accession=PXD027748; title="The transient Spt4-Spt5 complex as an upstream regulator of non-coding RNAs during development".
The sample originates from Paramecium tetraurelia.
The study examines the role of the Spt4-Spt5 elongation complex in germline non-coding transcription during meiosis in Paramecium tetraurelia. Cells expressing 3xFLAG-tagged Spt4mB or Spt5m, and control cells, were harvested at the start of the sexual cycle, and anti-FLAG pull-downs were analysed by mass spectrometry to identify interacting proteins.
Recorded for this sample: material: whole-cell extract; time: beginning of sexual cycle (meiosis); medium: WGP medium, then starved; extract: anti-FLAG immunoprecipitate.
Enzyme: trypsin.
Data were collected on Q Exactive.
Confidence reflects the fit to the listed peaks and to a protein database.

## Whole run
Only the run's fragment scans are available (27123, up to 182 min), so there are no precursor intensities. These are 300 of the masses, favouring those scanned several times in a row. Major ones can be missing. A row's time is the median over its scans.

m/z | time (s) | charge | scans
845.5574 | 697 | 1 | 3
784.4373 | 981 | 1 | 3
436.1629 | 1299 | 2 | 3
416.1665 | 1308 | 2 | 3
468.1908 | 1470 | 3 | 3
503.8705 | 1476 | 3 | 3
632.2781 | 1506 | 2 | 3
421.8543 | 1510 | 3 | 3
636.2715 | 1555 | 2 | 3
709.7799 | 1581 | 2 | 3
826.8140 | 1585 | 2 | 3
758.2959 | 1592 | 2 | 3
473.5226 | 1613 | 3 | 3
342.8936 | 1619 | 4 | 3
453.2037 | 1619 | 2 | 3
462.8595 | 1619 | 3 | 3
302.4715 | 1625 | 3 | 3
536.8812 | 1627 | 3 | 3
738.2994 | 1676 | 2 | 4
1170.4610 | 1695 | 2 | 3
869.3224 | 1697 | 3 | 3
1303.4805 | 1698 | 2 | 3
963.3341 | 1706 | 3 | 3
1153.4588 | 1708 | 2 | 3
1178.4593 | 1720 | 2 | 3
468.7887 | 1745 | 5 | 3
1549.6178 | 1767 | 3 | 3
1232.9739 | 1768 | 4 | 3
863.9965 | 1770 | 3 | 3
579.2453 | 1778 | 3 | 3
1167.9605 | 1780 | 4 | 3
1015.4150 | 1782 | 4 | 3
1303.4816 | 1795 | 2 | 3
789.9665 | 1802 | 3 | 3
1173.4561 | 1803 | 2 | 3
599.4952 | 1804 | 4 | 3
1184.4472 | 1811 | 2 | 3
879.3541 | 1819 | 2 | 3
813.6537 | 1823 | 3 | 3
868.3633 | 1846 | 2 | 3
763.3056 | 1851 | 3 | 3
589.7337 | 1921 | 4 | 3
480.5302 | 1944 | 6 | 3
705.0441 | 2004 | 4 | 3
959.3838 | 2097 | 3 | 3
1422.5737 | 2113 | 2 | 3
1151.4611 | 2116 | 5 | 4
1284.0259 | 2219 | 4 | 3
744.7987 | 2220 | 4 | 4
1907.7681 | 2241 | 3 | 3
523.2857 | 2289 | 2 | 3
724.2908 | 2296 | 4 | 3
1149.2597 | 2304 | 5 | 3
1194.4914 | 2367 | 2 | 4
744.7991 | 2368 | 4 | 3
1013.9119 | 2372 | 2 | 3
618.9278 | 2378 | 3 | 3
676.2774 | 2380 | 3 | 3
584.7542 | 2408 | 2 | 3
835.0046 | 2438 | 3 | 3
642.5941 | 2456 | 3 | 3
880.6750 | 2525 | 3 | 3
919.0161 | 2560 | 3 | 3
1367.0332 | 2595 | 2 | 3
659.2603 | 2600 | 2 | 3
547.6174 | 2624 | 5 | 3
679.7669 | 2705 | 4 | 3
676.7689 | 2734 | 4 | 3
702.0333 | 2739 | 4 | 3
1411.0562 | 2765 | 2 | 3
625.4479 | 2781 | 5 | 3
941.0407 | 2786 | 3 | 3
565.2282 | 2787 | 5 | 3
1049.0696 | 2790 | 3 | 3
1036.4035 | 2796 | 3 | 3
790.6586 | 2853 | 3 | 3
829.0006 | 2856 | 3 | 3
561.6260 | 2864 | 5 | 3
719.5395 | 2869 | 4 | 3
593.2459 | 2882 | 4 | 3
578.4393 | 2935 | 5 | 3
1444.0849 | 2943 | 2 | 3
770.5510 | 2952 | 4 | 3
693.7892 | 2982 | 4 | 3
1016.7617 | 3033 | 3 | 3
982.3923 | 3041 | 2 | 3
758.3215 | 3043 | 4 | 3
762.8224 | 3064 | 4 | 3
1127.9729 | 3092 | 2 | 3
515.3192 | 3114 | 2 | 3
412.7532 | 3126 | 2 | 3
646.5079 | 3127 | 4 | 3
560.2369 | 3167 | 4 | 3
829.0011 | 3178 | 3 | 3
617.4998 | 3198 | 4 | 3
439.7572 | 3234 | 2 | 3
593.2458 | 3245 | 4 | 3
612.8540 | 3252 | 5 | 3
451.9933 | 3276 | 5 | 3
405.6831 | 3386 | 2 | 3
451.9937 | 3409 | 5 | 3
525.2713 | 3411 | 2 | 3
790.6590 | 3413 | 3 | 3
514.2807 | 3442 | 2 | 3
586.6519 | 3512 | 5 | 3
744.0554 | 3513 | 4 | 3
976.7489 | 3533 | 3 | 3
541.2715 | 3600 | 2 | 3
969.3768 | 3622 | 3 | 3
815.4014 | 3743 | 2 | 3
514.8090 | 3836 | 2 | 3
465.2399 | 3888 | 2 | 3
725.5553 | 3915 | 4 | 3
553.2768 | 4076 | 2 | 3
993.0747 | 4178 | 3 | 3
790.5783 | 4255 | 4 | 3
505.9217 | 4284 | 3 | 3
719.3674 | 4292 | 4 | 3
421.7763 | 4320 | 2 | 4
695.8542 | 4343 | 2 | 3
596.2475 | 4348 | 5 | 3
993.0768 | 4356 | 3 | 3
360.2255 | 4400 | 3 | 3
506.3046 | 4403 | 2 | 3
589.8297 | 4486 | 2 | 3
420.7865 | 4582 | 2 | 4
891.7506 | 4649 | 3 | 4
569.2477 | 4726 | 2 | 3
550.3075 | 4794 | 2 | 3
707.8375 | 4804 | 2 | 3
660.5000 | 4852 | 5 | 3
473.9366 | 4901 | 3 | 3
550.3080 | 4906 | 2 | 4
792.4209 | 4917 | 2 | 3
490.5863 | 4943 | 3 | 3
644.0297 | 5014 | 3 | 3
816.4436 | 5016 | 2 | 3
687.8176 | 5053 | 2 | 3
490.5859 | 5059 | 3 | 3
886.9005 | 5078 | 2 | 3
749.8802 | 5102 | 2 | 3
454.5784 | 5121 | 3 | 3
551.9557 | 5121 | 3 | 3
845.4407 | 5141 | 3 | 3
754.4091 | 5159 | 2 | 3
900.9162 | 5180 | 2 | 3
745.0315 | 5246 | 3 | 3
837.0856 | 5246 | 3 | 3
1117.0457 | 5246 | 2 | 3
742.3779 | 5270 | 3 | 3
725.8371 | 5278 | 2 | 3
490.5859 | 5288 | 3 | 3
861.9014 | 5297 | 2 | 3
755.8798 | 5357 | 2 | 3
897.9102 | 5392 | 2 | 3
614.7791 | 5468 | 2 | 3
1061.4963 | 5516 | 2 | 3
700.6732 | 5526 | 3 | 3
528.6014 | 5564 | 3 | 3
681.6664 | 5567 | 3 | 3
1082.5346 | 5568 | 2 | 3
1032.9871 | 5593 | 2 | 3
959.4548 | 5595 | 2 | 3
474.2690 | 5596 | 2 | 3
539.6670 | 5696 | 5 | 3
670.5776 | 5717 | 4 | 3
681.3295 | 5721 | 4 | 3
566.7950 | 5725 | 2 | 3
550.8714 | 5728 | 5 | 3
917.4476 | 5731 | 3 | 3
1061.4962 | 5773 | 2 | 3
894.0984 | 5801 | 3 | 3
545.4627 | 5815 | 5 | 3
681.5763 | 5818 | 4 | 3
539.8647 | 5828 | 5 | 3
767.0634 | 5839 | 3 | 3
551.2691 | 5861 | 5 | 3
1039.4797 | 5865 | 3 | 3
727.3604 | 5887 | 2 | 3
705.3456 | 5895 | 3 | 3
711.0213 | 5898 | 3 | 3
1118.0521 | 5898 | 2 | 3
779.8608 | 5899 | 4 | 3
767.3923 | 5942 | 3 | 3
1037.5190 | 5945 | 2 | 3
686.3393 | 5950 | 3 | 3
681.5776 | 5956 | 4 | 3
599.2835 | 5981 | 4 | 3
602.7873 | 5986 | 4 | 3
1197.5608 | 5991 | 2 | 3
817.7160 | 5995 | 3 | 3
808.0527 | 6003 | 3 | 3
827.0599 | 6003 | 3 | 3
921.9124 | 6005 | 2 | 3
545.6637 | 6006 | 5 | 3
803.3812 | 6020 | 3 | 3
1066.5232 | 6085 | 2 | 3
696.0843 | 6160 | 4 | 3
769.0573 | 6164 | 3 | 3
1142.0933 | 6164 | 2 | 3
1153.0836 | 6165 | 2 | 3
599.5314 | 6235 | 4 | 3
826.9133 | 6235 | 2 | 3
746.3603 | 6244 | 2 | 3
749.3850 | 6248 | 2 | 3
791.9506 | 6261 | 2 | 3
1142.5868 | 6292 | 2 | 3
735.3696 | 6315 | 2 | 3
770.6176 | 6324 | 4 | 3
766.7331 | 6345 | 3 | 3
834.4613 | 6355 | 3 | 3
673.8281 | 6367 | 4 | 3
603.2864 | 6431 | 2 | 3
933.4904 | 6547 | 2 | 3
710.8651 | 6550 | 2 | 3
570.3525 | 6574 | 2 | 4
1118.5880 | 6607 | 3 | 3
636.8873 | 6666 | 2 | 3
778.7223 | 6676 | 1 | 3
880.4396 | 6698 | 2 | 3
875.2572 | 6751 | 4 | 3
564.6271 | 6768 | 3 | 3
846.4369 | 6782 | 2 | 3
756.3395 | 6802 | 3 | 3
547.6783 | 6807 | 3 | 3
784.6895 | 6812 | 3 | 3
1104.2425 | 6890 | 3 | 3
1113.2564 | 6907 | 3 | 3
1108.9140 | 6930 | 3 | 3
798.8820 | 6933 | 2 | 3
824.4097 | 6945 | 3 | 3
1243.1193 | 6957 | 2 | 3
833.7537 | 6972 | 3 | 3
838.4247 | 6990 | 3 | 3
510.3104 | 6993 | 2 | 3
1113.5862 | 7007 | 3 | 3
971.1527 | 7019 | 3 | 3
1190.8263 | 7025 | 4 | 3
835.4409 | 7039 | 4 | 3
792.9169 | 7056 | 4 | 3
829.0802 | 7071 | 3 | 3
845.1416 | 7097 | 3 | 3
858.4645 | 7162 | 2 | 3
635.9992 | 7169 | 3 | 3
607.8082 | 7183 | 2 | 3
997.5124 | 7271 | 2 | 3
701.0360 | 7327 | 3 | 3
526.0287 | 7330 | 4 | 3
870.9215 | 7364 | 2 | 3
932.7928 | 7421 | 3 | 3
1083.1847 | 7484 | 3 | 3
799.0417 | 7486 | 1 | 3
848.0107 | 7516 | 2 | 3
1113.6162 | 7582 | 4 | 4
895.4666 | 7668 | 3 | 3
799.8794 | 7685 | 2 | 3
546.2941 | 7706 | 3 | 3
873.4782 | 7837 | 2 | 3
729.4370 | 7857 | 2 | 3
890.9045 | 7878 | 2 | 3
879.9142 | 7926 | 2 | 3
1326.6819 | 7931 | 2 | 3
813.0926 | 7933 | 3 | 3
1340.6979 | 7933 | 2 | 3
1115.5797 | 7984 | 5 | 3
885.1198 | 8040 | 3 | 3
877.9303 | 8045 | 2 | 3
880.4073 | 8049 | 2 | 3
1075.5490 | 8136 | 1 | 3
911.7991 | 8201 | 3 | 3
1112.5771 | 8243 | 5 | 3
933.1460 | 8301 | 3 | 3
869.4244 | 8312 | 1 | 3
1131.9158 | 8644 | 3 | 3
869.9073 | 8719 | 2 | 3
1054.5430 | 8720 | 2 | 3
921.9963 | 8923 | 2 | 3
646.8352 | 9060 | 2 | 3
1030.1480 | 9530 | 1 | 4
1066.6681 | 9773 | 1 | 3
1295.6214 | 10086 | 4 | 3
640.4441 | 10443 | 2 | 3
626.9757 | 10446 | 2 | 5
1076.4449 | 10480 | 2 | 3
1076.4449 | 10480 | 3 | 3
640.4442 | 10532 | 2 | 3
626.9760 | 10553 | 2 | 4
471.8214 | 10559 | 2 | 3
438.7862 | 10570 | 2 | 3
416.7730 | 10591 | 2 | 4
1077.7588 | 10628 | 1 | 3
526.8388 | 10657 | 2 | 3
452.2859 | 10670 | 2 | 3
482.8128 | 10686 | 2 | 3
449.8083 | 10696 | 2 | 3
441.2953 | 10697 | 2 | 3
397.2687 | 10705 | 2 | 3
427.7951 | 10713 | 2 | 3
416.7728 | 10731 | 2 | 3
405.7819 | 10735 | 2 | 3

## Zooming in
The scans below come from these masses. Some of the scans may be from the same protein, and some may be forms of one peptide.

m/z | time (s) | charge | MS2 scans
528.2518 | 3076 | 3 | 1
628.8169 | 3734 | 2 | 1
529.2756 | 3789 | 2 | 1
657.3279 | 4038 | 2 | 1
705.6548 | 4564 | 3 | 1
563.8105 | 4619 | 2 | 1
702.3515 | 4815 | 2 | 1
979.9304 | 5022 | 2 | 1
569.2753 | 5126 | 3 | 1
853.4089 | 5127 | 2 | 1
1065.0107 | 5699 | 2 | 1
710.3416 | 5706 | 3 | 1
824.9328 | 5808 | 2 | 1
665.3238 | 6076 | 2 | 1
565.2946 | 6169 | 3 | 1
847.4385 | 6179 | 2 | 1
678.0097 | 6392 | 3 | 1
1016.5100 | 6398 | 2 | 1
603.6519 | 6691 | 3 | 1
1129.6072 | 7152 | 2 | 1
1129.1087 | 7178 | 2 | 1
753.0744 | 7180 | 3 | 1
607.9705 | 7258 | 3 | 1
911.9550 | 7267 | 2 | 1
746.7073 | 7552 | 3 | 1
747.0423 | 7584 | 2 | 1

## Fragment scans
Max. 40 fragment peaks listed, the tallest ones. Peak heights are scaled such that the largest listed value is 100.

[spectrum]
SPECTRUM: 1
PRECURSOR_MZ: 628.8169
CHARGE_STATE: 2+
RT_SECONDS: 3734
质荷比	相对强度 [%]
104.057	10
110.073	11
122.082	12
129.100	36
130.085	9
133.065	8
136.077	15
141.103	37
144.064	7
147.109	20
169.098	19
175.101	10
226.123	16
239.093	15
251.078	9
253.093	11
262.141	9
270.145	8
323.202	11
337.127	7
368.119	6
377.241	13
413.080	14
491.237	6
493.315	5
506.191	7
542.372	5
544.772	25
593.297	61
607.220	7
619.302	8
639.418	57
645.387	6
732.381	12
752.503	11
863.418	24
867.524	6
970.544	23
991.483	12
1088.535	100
Peak labels: a2 (141.103); b2 (169.098); y4 (491.237); y9++ (544.772); y10++ (593.297); y5 (619.302); y6 (732.381); y7 (863.418); y8 (991.483); y9 (1088.535)
Assignment: APPQMIQNMAR [near certain]
Source protein: Serine/threonine protein phosphatase 2A regulatory subunit (GSPATT00005308001, A0BPU1)
Apparently also in the isolation window: SSICDIPPKGLK, 2+, precursor 629.35. Ions: b5 (506.191); y6 (639.418); y7 (752.503); y9 (970.544)

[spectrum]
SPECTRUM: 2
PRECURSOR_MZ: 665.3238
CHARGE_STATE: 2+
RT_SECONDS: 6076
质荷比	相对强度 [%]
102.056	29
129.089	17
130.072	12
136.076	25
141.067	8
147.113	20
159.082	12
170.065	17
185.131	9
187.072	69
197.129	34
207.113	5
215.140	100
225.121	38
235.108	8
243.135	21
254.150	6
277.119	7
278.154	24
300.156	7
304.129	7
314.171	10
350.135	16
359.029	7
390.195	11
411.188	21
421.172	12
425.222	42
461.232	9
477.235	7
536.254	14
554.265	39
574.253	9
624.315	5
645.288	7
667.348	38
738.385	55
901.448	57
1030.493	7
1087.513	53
Peak labels: a1 (102.056); Imm-Y (136.076); y1 (147.113); int. GE (187.072); int. YA-CO (207.113); a2 (215.140); b2-H2O (225.121); int. YA (235.108); b2 (243.135); int. EF (277.119); y2 (278.154); b3 (300.156); int. AIE (314.171); int. GEY (350.135); b4-H2O (411.188); int. GEYA (421.172); y3 (425.222); int. EYAI (477.235); y4-H2O (536.254); y4 (554.265); b5-H2O (574.253); b6-H2O (645.288); y5 (667.348); y6 (738.385); y7 (901.448); y8 (1030.493); y9 (1087.513)
Assignment: ELGEYAIEFMK [near certain]
Source protein: MmgE/PrpD N-terminal domain-containing protein (GSPATT00022808001, A0E2W9)

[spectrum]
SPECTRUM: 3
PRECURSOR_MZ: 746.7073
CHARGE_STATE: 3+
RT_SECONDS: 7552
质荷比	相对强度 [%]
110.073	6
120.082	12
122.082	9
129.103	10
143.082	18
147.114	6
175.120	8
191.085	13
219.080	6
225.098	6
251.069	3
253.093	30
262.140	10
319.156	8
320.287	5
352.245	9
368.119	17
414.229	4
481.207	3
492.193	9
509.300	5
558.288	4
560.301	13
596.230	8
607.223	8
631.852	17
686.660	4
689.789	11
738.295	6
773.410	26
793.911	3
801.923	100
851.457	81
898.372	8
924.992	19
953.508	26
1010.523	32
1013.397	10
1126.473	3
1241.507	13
Peak labels: Imm-F (120.082); y1 (175.120); a2 (191.085); b2 (219.080); int. PEAIF (558.288); y10++ (631.852); y13++ (773.410); y14++ (801.923); y15++ (851.457); y16++ (924.992); y17++ (953.508); y18++ (1010.523)
Assignment: SMNGFVGPADIFRNPEAIFR [very likely]
Source protein: MmgE/PrpD N-terminal domain-containing protein (GSPATT00022808001, A0E2W9)

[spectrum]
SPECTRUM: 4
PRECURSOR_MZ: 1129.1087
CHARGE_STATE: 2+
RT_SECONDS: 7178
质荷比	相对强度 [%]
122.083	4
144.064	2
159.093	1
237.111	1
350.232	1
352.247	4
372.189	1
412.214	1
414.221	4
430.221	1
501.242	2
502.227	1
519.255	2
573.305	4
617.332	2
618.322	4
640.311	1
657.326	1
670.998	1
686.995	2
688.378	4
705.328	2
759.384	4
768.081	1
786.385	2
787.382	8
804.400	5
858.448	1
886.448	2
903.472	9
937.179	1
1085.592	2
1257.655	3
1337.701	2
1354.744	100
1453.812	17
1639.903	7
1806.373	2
Peak labels: Imm-W (159.093); int. GSNL (372.189); int. SNLW (501.242); y6 (617.332); b6 (618.322); y7 (688.378); b7-H2O (786.385); b7-NH3 (787.382); b7 (804.400); b8-NH3 (886.448); b8 (903.472); y11 (1085.592); y14-NH3 (1337.701); y14 (1354.744); y15 (1453.812); y16 (1639.903)
Assignment: VFGSNLWVPATNAIVANSAAVR [very likely]
Source protein: MmgE/PrpD N-terminal domain-containing protein (GSPATT00022808001, A0E2W9)

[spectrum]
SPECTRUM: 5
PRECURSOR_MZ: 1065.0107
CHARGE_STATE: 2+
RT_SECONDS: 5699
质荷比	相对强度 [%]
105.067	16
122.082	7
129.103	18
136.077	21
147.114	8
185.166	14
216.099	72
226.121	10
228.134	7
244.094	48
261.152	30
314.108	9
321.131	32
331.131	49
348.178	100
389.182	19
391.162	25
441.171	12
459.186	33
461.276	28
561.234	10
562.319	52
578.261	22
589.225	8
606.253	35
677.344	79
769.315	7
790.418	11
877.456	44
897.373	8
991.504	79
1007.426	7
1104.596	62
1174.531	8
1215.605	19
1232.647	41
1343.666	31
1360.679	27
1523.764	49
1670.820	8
Peak labels: y1-H2O (129.103); Imm-Y (136.077); y1 (147.114); b2 (216.099); int. LN (228.134); int. QD (244.094); y2 (261.152); b3 (331.131); int. DQF (391.162); b4-H2O (441.171); b4 (459.186); y4 (461.276); y5 (562.319); b5-NH3 (589.225); b5 (606.253); y6 (677.344); b6 (769.315); y7 (790.418); y8 (877.456); b7 (897.373); y9 (991.504); b8-H2O (1007.426); y10 (1104.596); y11-NH3 (1215.605); y11 (1232.647); y12-NH3 (1343.666); y13 (1523.764); y14 (1670.820)
Assignment: SQDQFYQQLNSIDTLSNK [near certain]
Source protein: MmgE/PrpD N-terminal domain-containing protein (GSPATT00022808001, A0E2W9)

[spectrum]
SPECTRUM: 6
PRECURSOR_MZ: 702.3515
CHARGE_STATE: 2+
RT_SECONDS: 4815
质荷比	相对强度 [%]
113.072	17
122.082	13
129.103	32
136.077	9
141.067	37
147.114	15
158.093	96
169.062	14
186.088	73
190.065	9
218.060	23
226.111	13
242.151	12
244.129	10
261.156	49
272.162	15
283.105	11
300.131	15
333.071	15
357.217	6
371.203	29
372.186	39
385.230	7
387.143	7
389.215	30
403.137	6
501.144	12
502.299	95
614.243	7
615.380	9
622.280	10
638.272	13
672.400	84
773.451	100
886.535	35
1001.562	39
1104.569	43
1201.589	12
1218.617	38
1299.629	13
Peak labels: y1-H2O (129.103); y1 (147.114); a2 (158.093); b2-NH3 (169.062); b2 (186.088); int. NC-CO (190.065); int. NC (218.060); int. LQ (242.151); y2-NH3 (244.129); y2 (261.156); int. LTG (272.162); b3-NH3 (283.105); b3 (300.131); y3-H2O (371.203); y3-NH3 (372.186); y3 (389.215); b4 (403.137); b5-NH3 (501.144); y4 (502.299); y5 (615.380); y6 (672.400); y7 (773.451); y8 (886.535); y9 (1001.562); y10 (1104.569); y11-NH3 (1201.589); y11 (1218.617)
Assignment: NANCDLTGILQNK [near certain]
Source protein: MmgE/PrpD N-terminal domain-containing protein (GSPATT00022808001, A0E2W9)

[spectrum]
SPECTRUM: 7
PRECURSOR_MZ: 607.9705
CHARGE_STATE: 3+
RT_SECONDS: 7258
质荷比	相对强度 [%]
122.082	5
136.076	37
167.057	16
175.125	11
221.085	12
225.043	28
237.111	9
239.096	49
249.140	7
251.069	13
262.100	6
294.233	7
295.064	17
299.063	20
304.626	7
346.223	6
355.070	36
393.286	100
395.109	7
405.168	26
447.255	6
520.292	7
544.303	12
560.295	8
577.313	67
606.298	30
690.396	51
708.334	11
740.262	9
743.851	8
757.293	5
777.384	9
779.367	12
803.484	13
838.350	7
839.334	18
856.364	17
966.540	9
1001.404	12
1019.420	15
Peak labels: Imm-Y (136.076); b6-H2O++ (304.626); y4 (520.292); y5 (577.313); y6 (690.396); b7-NH3 (740.262); b7 (757.293); y7 (803.484); b8-H2O (838.350); b8-NH3 (839.334); b8 (856.364); y8 (966.540); b9-H2O (1001.404); b9 (1019.420)
Assignment: QSADHSMVYILGTMLR [very likely]
Source protein: MmgE/PrpD N-terminal domain-containing protein (GSPATT00022808001, A0E2W9)

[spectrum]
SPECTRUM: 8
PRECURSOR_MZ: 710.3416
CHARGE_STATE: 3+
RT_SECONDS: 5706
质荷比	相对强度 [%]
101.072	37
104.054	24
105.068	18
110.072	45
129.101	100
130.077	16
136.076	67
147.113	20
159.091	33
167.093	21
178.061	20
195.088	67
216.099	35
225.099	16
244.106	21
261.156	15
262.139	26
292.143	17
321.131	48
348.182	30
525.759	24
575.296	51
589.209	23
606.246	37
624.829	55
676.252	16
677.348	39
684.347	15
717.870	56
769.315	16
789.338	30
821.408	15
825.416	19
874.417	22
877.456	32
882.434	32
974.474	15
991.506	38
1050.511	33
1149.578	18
Same neutral mass as scan 5, at another charge and at about the same time. Shared peaks include that scan's b2, b5, b6, y1, y2, y6, y8 and y9.
Peak labels: Imm-Q (101.072); y1-H2O (129.101); Imm-Y (136.076); y1 (147.113); b2 (216.099); y2 (261.156); b5 (606.246); y6 (677.348); b6 (769.315); y8 (877.456); y9-NH3 (974.474); y9 (991.506)
Assignment: SQDQFYQQLNSIDTLSNK [near certain]
Source protein: MmgE/PrpD N-terminal domain-containing protein (GSPATT00022808001, A0E2W9)

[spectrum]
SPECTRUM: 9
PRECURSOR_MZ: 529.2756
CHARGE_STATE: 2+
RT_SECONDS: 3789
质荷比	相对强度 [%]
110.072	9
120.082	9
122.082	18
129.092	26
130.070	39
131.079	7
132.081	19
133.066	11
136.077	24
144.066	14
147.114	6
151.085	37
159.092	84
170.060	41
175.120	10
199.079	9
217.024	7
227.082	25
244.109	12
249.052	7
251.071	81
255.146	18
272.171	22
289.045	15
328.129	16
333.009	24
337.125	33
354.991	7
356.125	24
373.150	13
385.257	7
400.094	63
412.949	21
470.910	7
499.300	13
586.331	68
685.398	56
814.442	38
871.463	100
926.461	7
Peak labels: Imm-W (159.092); y1 (175.120); b2 (244.109); y2-NH3 (255.146); y2 (272.171); b3 (373.150); y3 (385.257); y4 (499.300); y5 (586.331); y6 (685.398); y7 (814.442); y8 (871.463)
Assignment: WGEVSNLPR [near certain]
Source protein: RRM domain-containing protein (GSPATT00037639001, A0CEI4)

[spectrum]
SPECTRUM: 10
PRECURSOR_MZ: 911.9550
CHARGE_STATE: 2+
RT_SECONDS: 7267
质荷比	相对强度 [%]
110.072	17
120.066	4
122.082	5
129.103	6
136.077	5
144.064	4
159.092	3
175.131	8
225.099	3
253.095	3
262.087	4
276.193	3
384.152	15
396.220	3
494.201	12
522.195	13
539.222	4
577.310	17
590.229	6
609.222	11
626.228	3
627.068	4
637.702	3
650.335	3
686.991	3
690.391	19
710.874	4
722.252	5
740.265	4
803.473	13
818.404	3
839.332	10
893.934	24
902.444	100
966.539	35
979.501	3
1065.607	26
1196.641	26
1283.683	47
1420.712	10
Peak labels: Imm-H (110.072); Imm-Y (136.077); int. HS (225.099); b4-H2O (384.152); b5-NH3 (522.195); b5 (539.222); y5 (577.310); b6-NH3 (609.222); y6 (690.391); y12++ (710.874); b7-NH3 (740.265); y7 (803.473); b8-NH3 (839.332); parent-H2O++ (902.444); y8 (966.539); y9 (1065.607); y10 (1196.641); y11 (1283.683)
Assignment: QSADHSMVYILGTMLR isolated at M+1 [near certain]
Source protein: MmgE/PrpD N-terminal domain-containing protein (GSPATT00022808001, A0E2W9)

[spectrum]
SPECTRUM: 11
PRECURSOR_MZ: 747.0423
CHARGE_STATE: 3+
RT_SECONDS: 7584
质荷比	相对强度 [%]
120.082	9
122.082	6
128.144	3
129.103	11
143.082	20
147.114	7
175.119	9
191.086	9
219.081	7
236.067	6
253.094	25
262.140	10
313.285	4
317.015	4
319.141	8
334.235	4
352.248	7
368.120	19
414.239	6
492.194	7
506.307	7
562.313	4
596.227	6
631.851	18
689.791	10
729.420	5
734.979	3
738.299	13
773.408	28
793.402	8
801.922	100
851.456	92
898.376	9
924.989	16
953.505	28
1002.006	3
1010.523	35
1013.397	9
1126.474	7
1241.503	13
Peak labels: Imm-F (120.082); y1 (175.119); a2 (191.086); b2 (219.081); int. NGF (319.141); y4 (506.307); y10++ (631.851); y13++ (773.408); y14-NH3++ (793.402); y14++ (801.922); y15++ (851.456); y16++ (924.989); y17++ (953.505); y18-NH3++ (1002.006); y18++ (1010.523)
Assignment: SMNGFVGPADIFRNPEAIFR isolated at M+1 [very likely]
Source protein: MmgE/PrpD N-terminal domain-containing protein (GSPATT00022808001, A0E2W9)

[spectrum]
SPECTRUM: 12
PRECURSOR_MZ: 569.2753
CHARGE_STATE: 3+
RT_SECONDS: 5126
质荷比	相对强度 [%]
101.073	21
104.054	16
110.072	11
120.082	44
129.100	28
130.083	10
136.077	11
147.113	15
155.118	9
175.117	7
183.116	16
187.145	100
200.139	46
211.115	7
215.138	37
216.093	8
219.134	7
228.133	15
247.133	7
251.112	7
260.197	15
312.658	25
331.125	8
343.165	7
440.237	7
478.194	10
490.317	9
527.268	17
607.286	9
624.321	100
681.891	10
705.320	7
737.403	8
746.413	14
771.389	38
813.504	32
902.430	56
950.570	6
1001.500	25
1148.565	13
Peak labels: Imm-M (104.054); Imm-H (110.072); Imm-F (120.082); y1 (175.117); a2 (200.139); b2 (228.133); int. DSQ (331.125); b3 (343.165); y4 (440.237); int. DSQF (478.194); y5 (527.268); y6 (624.321); b6 (705.320); y7 (771.389); y8 (902.430); y9 (1001.500); y10 (1148.565)
Assignment: NLDSQFVMFPSGHAR [near certain]
Source protein: MmgE/PrpD N-terminal domain-containing protein (GSPATT00022808001, A0E2W9)

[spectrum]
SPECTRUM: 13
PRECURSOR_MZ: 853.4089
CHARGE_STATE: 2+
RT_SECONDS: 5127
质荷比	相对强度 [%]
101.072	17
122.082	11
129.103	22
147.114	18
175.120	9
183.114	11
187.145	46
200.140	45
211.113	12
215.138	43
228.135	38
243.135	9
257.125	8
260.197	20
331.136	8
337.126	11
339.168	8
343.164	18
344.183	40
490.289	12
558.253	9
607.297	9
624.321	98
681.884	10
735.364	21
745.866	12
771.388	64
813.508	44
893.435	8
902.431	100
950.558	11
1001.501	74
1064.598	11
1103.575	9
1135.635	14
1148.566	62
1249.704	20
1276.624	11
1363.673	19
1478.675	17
Same neutral mass as scan 12, in a different charge state and at about the same time. The peaks in common include scan 12's b2, b3, y1, y6, y7, y8, y9 and y10.
Peak labels: Imm-Q (101.072); y1 (175.120); a2 (200.140); b2 (228.135); b3 (343.164); b5 (558.253); y6-NH3 (607.297); y6 (624.321); y7 (771.388); y8 (902.431); y9 (1001.501); y10 (1148.566); y11 (1276.624); y12 (1363.673); y13 (1478.675)
Assignment: NLDSQFVMFPSGHAR [near certain]
Source protein: MmgE/PrpD N-terminal domain-containing protein (GSPATT00022808001, A0E2W9)

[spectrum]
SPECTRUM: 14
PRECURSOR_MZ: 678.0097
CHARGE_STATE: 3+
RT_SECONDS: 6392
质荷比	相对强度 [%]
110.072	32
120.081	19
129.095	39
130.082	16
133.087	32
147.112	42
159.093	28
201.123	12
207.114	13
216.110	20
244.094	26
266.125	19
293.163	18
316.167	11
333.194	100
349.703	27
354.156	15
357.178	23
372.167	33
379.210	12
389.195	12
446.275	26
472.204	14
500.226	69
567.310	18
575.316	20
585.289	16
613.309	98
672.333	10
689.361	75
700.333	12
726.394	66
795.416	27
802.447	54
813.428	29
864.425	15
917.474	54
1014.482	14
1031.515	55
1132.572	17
Peak labels: Imm-H (110.072); Imm-F (120.081); y1 (147.112); Imm-W (159.093); int. LS (201.123); a2 (207.114); int. NE (244.094); int. HQ (266.125); y2-NH3 (316.167); y2 (333.194); b3-H2O (354.156); int. LNE (357.178); b3 (372.167); int. HQL (379.210); y3 (446.275); int. DLNE (472.204); b4 (500.226); y4 (575.316); b5 (613.309); b12++ (672.333); y5 (689.361); b6 (726.394); b7-H2O (795.416); y6 (802.447); b7 (813.428); y7 (917.474); y8-NH3 (1014.482); y8 (1031.515); y9 (1132.572)
Assignment: SFHQLLSSTNDLNEIWK [near certain]
Source protein: MmgE/PrpD N-terminal domain-containing protein (GSPATT00022808001, A0E2W9)

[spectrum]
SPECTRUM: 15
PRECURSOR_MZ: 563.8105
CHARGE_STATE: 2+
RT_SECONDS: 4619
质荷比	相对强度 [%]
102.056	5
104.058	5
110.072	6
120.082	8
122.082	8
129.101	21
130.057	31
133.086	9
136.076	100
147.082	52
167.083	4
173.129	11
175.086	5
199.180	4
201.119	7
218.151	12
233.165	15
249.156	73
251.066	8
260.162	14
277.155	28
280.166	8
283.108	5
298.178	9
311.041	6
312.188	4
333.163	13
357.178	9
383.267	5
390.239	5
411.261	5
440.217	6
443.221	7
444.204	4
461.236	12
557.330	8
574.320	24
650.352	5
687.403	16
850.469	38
Peak labels: y1-H2O (129.101); Imm-Y (136.076); y2 (218.151); b2 (277.155); int. IQD (357.178); int. LYI (390.239); b3 (440.217); y4-H2O (443.221); y4 (461.236); y5 (574.320); y6 (687.403); y7 (850.469)
Assignment: YLYIIQDAK [near certain]
Source protein: Serine/threonine protein phosphatase 2A regulatory subunit (GSPATT00005308001, A0BPU1)

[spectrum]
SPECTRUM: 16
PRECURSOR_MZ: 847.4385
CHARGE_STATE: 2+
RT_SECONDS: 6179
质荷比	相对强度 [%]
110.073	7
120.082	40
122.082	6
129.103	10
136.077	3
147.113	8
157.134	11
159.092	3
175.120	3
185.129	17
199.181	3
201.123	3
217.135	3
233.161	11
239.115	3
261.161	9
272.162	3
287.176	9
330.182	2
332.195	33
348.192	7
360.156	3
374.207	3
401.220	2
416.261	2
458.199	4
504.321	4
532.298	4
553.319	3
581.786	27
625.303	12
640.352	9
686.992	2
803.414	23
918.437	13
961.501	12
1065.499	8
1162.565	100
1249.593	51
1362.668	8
Peak labels: Imm-H (110.073); Imm-F (120.082); Imm-Y (136.077); a2 (157.134); y1 (175.120); b2 (185.129); int. LS (201.123); int. LF (261.161); int. FLS-H2O (330.182); b3 (332.195); int. FLS (348.192); int. PFD (360.156); y4 (416.261); y5 (553.319); y10++ (581.786); y11++ (625.303); y6 (640.352); y7 (803.414); y8 (918.437); y9 (1065.499); y10 (1162.565); y11 (1249.593); y12 (1362.668)
Assignment: ALFLSPFDYSHAAVR [near certain]
Source protein: MmgE/PrpD N-terminal domain-containing protein (GSPATT00022808001, A0E2W9)

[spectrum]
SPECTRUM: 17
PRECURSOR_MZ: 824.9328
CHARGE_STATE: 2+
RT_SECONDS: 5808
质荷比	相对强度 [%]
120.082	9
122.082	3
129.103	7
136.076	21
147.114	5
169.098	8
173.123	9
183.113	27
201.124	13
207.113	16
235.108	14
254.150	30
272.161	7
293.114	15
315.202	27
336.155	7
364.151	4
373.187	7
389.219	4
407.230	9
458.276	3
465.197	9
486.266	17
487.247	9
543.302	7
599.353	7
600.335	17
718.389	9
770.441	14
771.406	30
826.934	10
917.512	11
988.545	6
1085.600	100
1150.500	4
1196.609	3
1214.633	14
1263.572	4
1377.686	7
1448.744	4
Peak labels: Imm-F (120.082); y1-H2O (129.103); Imm-Y (136.076); y1 (147.114); int. PA (169.098); b2-H2O (183.113); b2 (201.124); int. AY-CO (207.113); int. AY (235.108); b3-H2O (254.150); b3 (272.161); int. YE (293.114); y3 (315.202); int. TAY (336.155); int. AYE (364.151); int. PAFG (373.187); int. AFGI (389.219); int. TAYE (465.197); y10-NH3++ (486.266); y5 (487.247); y11++ (543.302); int. PAFGII (599.353); y6 (600.335); y8 (770.441); y9 (917.512); y10 (988.545); y11 (1085.600); y12 (1214.633); y13 (1377.686); y14 (1448.744)
Assignment: VTAYEPAFGIIGDPAK [near certain]
Source protein: MmgE/PrpD N-terminal domain-containing protein (GSPATT00022808001, A0E2W9)

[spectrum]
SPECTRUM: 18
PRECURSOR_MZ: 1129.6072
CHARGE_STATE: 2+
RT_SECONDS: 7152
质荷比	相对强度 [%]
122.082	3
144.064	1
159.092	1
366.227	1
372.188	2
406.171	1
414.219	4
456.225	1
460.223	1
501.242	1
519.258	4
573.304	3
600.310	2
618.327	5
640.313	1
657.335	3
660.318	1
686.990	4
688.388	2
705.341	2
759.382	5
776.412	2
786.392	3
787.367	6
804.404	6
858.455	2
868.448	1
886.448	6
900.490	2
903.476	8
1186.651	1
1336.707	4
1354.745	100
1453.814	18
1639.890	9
Peak labels: Imm-W (159.092); int. GSNL (372.188); int. FGSN (406.171); int. SNLW (501.242); b6-H2O (600.310); b6 (618.327); a7 (776.412); b7-H2O (786.392); b7 (804.404); b8-NH3 (886.448); b8 (903.476); y12 (1186.651); y14 (1354.745); y15 (1453.814); y16 (1639.890)
Assignment: VFGSNLWVPATNAIVANSAAVR isolated at M+1 [toss-up]
Source protein: MmgE/PrpD N-terminal domain-containing protein (GSPATT00022808001, A0E2W9), if the peptide is right

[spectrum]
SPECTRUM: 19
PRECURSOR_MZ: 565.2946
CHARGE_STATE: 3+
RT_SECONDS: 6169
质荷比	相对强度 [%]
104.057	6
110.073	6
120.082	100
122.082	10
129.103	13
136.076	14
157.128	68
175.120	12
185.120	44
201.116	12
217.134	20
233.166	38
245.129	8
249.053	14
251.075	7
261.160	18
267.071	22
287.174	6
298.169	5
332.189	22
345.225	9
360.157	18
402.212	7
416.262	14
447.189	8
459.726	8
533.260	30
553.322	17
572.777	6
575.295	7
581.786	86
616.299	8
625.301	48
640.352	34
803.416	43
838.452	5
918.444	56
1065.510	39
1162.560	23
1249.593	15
Same neutral mass as scan 16, in a different charge state and at about the same time. Shared peaks include that scan's y6, y7, y8, y9, y10, y10++, y11 and y11++.
Peak labels: Imm-H (110.073); Imm-F (120.082); Imm-Y (136.076); y1 (175.120); int. PF-CO (217.134); int. LF-CO (233.166); int. PF (245.129); int. LF (261.160); y3 (345.225); int. PFD (360.157); y7++ (402.212); y4 (416.262); int. SPFD (447.189); y8++ (459.726); y9++ (533.260); y5 (553.322); y10-H2O++ (572.777); y10++ (581.786); y11-H2O++ (616.299); y11++ (625.301); y6 (640.352); y7 (803.416); y8 (918.444); y9 (1065.510); y10 (1162.560); y11 (1249.593)
Assignment: ALFLSPFDYSHAAVR [near certain]
Source protein: MmgE/PrpD N-terminal domain-containing protein (GSPATT00022808001, A0E2W9)

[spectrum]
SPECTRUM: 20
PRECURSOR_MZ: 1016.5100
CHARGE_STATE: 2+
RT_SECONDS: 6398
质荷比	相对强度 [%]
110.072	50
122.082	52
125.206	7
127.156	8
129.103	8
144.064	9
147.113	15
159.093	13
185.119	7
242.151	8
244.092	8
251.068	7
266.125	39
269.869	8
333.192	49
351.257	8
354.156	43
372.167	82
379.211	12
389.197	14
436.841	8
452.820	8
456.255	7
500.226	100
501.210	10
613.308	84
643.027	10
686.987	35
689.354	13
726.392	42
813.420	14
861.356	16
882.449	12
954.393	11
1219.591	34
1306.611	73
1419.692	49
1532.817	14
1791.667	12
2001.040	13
The same neutral mass as scan 14, in a different charge state and at about the same time. Recurring here: scan 14's b3, b4, b5, b6, b7, y1, y2 and y5.
Peak labels: Imm-H (110.072); y1-H2O (129.103); y1 (147.113); Imm-W (159.093); int. QL (242.151); int. NE (244.092); int. HQ (266.125); y2 (333.192); b3-H2O (354.156); b3 (372.167); int. HQL (379.211); b4 (500.226); b5 (613.308); y5 (689.354); b6 (726.392); b7 (813.420); b8-H2O (882.449); y10 (1219.591); y11 (1306.611); y12 (1419.692); y13 (1532.817)
Assignment: SFHQLLSSTNDLNEIWK [near certain]
Source protein: MmgE/PrpD N-terminal domain-containing protein (GSPATT00022808001, A0E2W9)

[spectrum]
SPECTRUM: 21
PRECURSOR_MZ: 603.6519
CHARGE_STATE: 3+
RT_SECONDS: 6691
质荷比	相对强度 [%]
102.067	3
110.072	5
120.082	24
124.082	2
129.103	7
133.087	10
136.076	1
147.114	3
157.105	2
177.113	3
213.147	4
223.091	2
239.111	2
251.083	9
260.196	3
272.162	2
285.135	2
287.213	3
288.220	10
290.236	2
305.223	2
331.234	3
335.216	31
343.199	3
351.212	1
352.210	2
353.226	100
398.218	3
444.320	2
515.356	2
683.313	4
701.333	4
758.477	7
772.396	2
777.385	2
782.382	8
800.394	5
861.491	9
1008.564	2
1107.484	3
Peak labels: Imm-H (110.072); Imm-F (120.082); y1-H2O (129.103); y1 (147.114); y2 (260.196); int. SAL (272.162); y3 (331.234); int. SALA (343.199); b3 (398.218); y4 (444.320); y5 (515.356); b6-H2O (683.313); b6 (701.333); y8 (758.477); a7 (772.396); b7-H2O (782.382); b7 (800.394); y9 (861.491); y10 (1008.564); b10 (1107.484)
Assignment: LFHTDSVFCGVSALALK isolated at M+1 [near certain]
Source protein: MmgE/PrpD N-terminal domain-containing protein (GSPATT00022808001, A0E2W9)

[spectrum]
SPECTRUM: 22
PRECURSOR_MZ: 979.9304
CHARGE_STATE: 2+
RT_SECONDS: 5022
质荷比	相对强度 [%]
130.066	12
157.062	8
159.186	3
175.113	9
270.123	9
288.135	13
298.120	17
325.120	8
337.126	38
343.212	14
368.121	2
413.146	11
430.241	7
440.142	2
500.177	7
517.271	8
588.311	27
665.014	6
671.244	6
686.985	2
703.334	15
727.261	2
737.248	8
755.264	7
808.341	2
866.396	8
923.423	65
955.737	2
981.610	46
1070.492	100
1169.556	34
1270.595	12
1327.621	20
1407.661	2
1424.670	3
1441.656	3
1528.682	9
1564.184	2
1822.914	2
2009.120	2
Peak labels: a2 (288.135); b2-H2O (298.120); y3 (343.212); b3-H2O (413.146); y4 (430.241); b4-H2O (500.177); y5 (517.271); y6 (588.311); b6-H2O (671.244); y7 (703.334); y8 (866.396); y9 (923.423); y10 (1070.492); y11 (1169.556); y12 (1270.595); y13 (1327.621); y14-NH3 (1424.670); y14 (1441.656); y15 (1528.682)
Assignment: EWDSNGTVFGYDASSPAR [near certain]
Source protein: MmgE/PrpD N-terminal domain-containing protein (GSPATT00022808001, A0E2W9)

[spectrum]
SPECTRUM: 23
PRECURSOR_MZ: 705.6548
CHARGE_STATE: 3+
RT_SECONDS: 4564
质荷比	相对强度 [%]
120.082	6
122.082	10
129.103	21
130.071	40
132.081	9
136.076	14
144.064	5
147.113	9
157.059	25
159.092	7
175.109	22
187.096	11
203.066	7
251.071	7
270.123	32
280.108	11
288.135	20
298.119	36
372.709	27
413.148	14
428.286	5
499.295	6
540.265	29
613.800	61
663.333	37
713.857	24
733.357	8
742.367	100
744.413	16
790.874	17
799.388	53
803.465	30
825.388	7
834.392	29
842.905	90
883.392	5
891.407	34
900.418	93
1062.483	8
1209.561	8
Peak labels: Imm-F (120.082); Imm-Y (136.076); Imm-W (159.092); int. DS (203.066); a2 (288.135); b2-H2O (298.119); y7++ (372.709); b3-H2O (413.148); y10++ (540.265); y11++ (613.800); y12++ (663.333); y13++ (713.857); y14-H2O++ (733.357); y14++ (742.367); y7 (744.413); y15-NH3++ (790.874); y15++ (799.388); y16-NH3++ (834.392); y16++ (842.905); y17-H2O++ (891.407); y17++ (900.418); y11-NH3 (1209.561)
Assignment: EWDSNGTVFGYDASSPARR [near certain]
Source protein: MmgE/PrpD N-terminal domain-containing protein (GSPATT00022808001, A0E2W9)

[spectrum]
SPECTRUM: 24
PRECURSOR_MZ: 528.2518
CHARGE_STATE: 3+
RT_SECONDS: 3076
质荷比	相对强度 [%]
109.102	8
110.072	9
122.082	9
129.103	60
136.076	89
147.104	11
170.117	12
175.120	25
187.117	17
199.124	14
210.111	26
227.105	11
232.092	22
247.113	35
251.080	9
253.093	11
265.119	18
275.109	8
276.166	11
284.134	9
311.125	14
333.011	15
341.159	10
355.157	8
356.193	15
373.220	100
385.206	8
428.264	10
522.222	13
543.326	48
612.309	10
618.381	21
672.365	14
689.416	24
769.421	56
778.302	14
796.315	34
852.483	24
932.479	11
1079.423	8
Peak labels: Imm-Y (136.076); y1 (175.120); y3++ (187.117); int. PE (227.105); a2 (265.119); y2 (276.166); y3-NH3 (356.193); y3 (373.220); int. YDDK (522.222); y5 (543.326); y6 (672.365); y7 (769.421); b6-H2O (796.315); y8 (932.479); b9-H2O (1079.423)
Assignment: EYDDKYPEGIPTR [near certain]
Source protein: MmgE/PrpD N-terminal domain-containing protein (GSPATT00022808001, A0E2W9)

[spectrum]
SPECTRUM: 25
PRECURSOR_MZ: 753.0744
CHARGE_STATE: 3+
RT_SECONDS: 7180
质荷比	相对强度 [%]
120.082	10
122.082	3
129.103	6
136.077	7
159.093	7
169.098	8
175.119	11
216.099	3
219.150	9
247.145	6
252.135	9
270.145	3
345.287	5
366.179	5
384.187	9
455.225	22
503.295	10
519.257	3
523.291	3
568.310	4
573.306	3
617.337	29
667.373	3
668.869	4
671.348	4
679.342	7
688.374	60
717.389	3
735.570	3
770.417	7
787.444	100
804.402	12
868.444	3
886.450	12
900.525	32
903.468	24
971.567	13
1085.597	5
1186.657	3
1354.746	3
The same neutral mass as scan 4, in a different charge state and at about the same time. Recurring here: that scan's b7, b8, y6, y7 and y14.
Peak labels: Imm-F (120.082); Imm-W (159.093); int. PA (169.098); y1 (175.119); int. TN (216.099); a2 (219.150); b2 (247.145); int. PAT-H2O (252.135); int. PAT (270.145); int. PATN (384.187); int. PATNA (455.225); y5 (503.295); int. PATNAI (568.310); y6 (617.337); y14-H2O++ (668.869); y7-NH3 (671.348); y7 (688.374); y8-NH3 (770.417); y8 (787.444); b7 (804.402); b8-NH3 (886.450); y9 (900.525); b8 (903.468); y10 (971.567); y12 (1186.657); y14 (1354.746)
Assignment: VFGSNLWVPATNAIVANSAAVR [near certain]
Source protein: MmgE/PrpD N-terminal domain-containing protein (GSPATT00022808001, A0E2W9)

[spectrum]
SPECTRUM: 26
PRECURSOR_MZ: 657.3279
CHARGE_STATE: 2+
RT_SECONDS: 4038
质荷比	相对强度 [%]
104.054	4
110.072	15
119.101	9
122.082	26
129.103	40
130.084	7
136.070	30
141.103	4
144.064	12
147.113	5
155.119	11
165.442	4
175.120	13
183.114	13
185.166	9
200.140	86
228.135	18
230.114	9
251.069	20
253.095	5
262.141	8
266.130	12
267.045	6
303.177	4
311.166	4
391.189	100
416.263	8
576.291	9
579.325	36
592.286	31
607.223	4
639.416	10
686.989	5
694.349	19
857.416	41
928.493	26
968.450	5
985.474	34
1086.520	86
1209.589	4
Peak labels: y1 (175.120); a2 (200.140); b2 (228.135); int. TQ (230.114); y2 (303.177); b3-H2O (311.166); y3 (416.263); y4 (579.325); y5 (694.349); y6 (857.416); y7-NH3 (968.450); y7 (985.474); y8 (1086.520)
Assignment: NITQYDYLQR [near certain]
Source protein: Uncharacterized protein (GSPATT00022952001, A0E3B2)

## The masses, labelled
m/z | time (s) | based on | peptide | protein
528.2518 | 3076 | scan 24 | EYDDKYPEGIPTR | MmgE/PrpD N-terminal domain-containing protein (A0E2W9)
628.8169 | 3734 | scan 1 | APPQMIQNMAR | Serine/threonine protein phosphatase 2A regulatory subunit (A0BPU1)
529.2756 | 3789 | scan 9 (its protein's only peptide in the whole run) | WGEVSNLPR | RRM domain-containing protein (A0CEI4) (rests on one peptide)
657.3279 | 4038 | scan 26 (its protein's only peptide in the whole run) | NITQYDYLQR | Uncharacterized protein (A0E3B2) (rests on one peptide)
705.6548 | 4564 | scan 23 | EWDSNGTVFGYDASSPARR | MmgE/PrpD N-terminal domain-containing protein (A0E2W9)
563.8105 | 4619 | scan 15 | YLYIIQDAK | Serine/threonine protein phosphatase 2A regulatory subunit (A0BPU1)
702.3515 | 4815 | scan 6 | NANCDLTGILQNK | MmgE/PrpD N-terminal domain-containing protein (A0E2W9)
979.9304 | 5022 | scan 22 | EWDSNGTVFGYDASSPAR | MmgE/PrpD N-terminal domain-containing protein (A0E2W9)
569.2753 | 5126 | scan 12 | NLDSQFVMFPSGHAR | MmgE/PrpD N-terminal domain-containing protein (A0E2W9)
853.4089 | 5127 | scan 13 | NLDSQFVMFPSGHAR | MmgE/PrpD N-terminal domain-containing protein (A0E2W9)
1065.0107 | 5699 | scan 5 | SQDQFYQQLNSIDTLSNK | MmgE/PrpD N-terminal domain-containing protein (A0E2W9)
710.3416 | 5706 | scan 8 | SQDQFYQQLNSIDTLSNK | MmgE/PrpD N-terminal domain-containing protein (A0E2W9)
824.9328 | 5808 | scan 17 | VTAYEPAFGIIGDPAK | MmgE/PrpD N-terminal domain-containing protein (A0E2W9)
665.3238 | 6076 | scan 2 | ELGEYAIEFMK | MmgE/PrpD N-terminal domain-containing protein (A0E2W9)
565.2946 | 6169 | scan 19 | ALFLSPFDYSHAAVR | MmgE/PrpD N-terminal domain-containing protein (A0E2W9)
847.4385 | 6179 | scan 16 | ALFLSPFDYSHAAVR | MmgE/PrpD N-terminal domain-containing protein (A0E2W9)
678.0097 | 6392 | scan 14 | SFHQLLSSTNDLNEIWK | MmgE/PrpD N-terminal domain-containing protein (A0E2W9)
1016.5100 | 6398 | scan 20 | SFHQLLSSTNDLNEIWK | MmgE/PrpD N-terminal domain-containing protein (A0E2W9)
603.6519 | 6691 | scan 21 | LFHTDSVFCGVSALALK isolated at M+1 | MmgE/PrpD N-terminal domain-containing protein (A0E2W9)
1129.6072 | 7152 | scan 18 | VFGSNLWVPATNAIVANSAAVR isolated at M+1 (uncertain) | MmgE/PrpD N-terminal domain-containing protein (A0E2W9), if the peptide is right
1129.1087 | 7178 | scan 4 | VFGSNLWVPATNAIVANSAAVR | MmgE/PrpD N-terminal domain-containing protein (A0E2W9)
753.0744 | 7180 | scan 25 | VFGSNLWVPATNAIVANSAAVR | MmgE/PrpD N-terminal domain-containing protein (A0E2W9)
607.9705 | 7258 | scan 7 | QSADHSMVYILGTMLR | MmgE/PrpD N-terminal domain-containing protein (A0E2W9)
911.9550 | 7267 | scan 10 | QSADHSMVYILGTMLR isolated at M+1 | MmgE/PrpD N-terminal domain-containing protein (A0E2W9)
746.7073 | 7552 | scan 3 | SMNGFVGPADIFRNPEAIFR | MmgE/PrpD N-terminal domain-containing protein (A0E2W9)
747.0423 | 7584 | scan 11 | SMNGFVGPADIFRNPEAIFR isolated at M+1 | MmgE/PrpD N-terminal domain-containing protein (A0E2W9)

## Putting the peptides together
- Scans 1 and 15: 2 peptides of Serine/threonine protein phosphatase 2A regulatory subunit (GSPATT00005308001, A0BPU1). These scans cover residues 28-38 and 429-437 of its 491 residues.
- Scans 2, 3, 4, 5, 6, 7, 8, 10, 11, 12, 13, 14, 16, 17, 19, 20, 21, 22, 23, 24 and 25: 14 peptides of MmgE/PrpD N-terminal domain-containing protein (GSPATT00022808001, A0E2W9). These scans cover residues 92-102, 116-132, 164-204, 327-346, 414-429, 436-451, 458-489, 508-520, 530-557 and 571-588 of its 607 residues. Scan 18 may belong here too.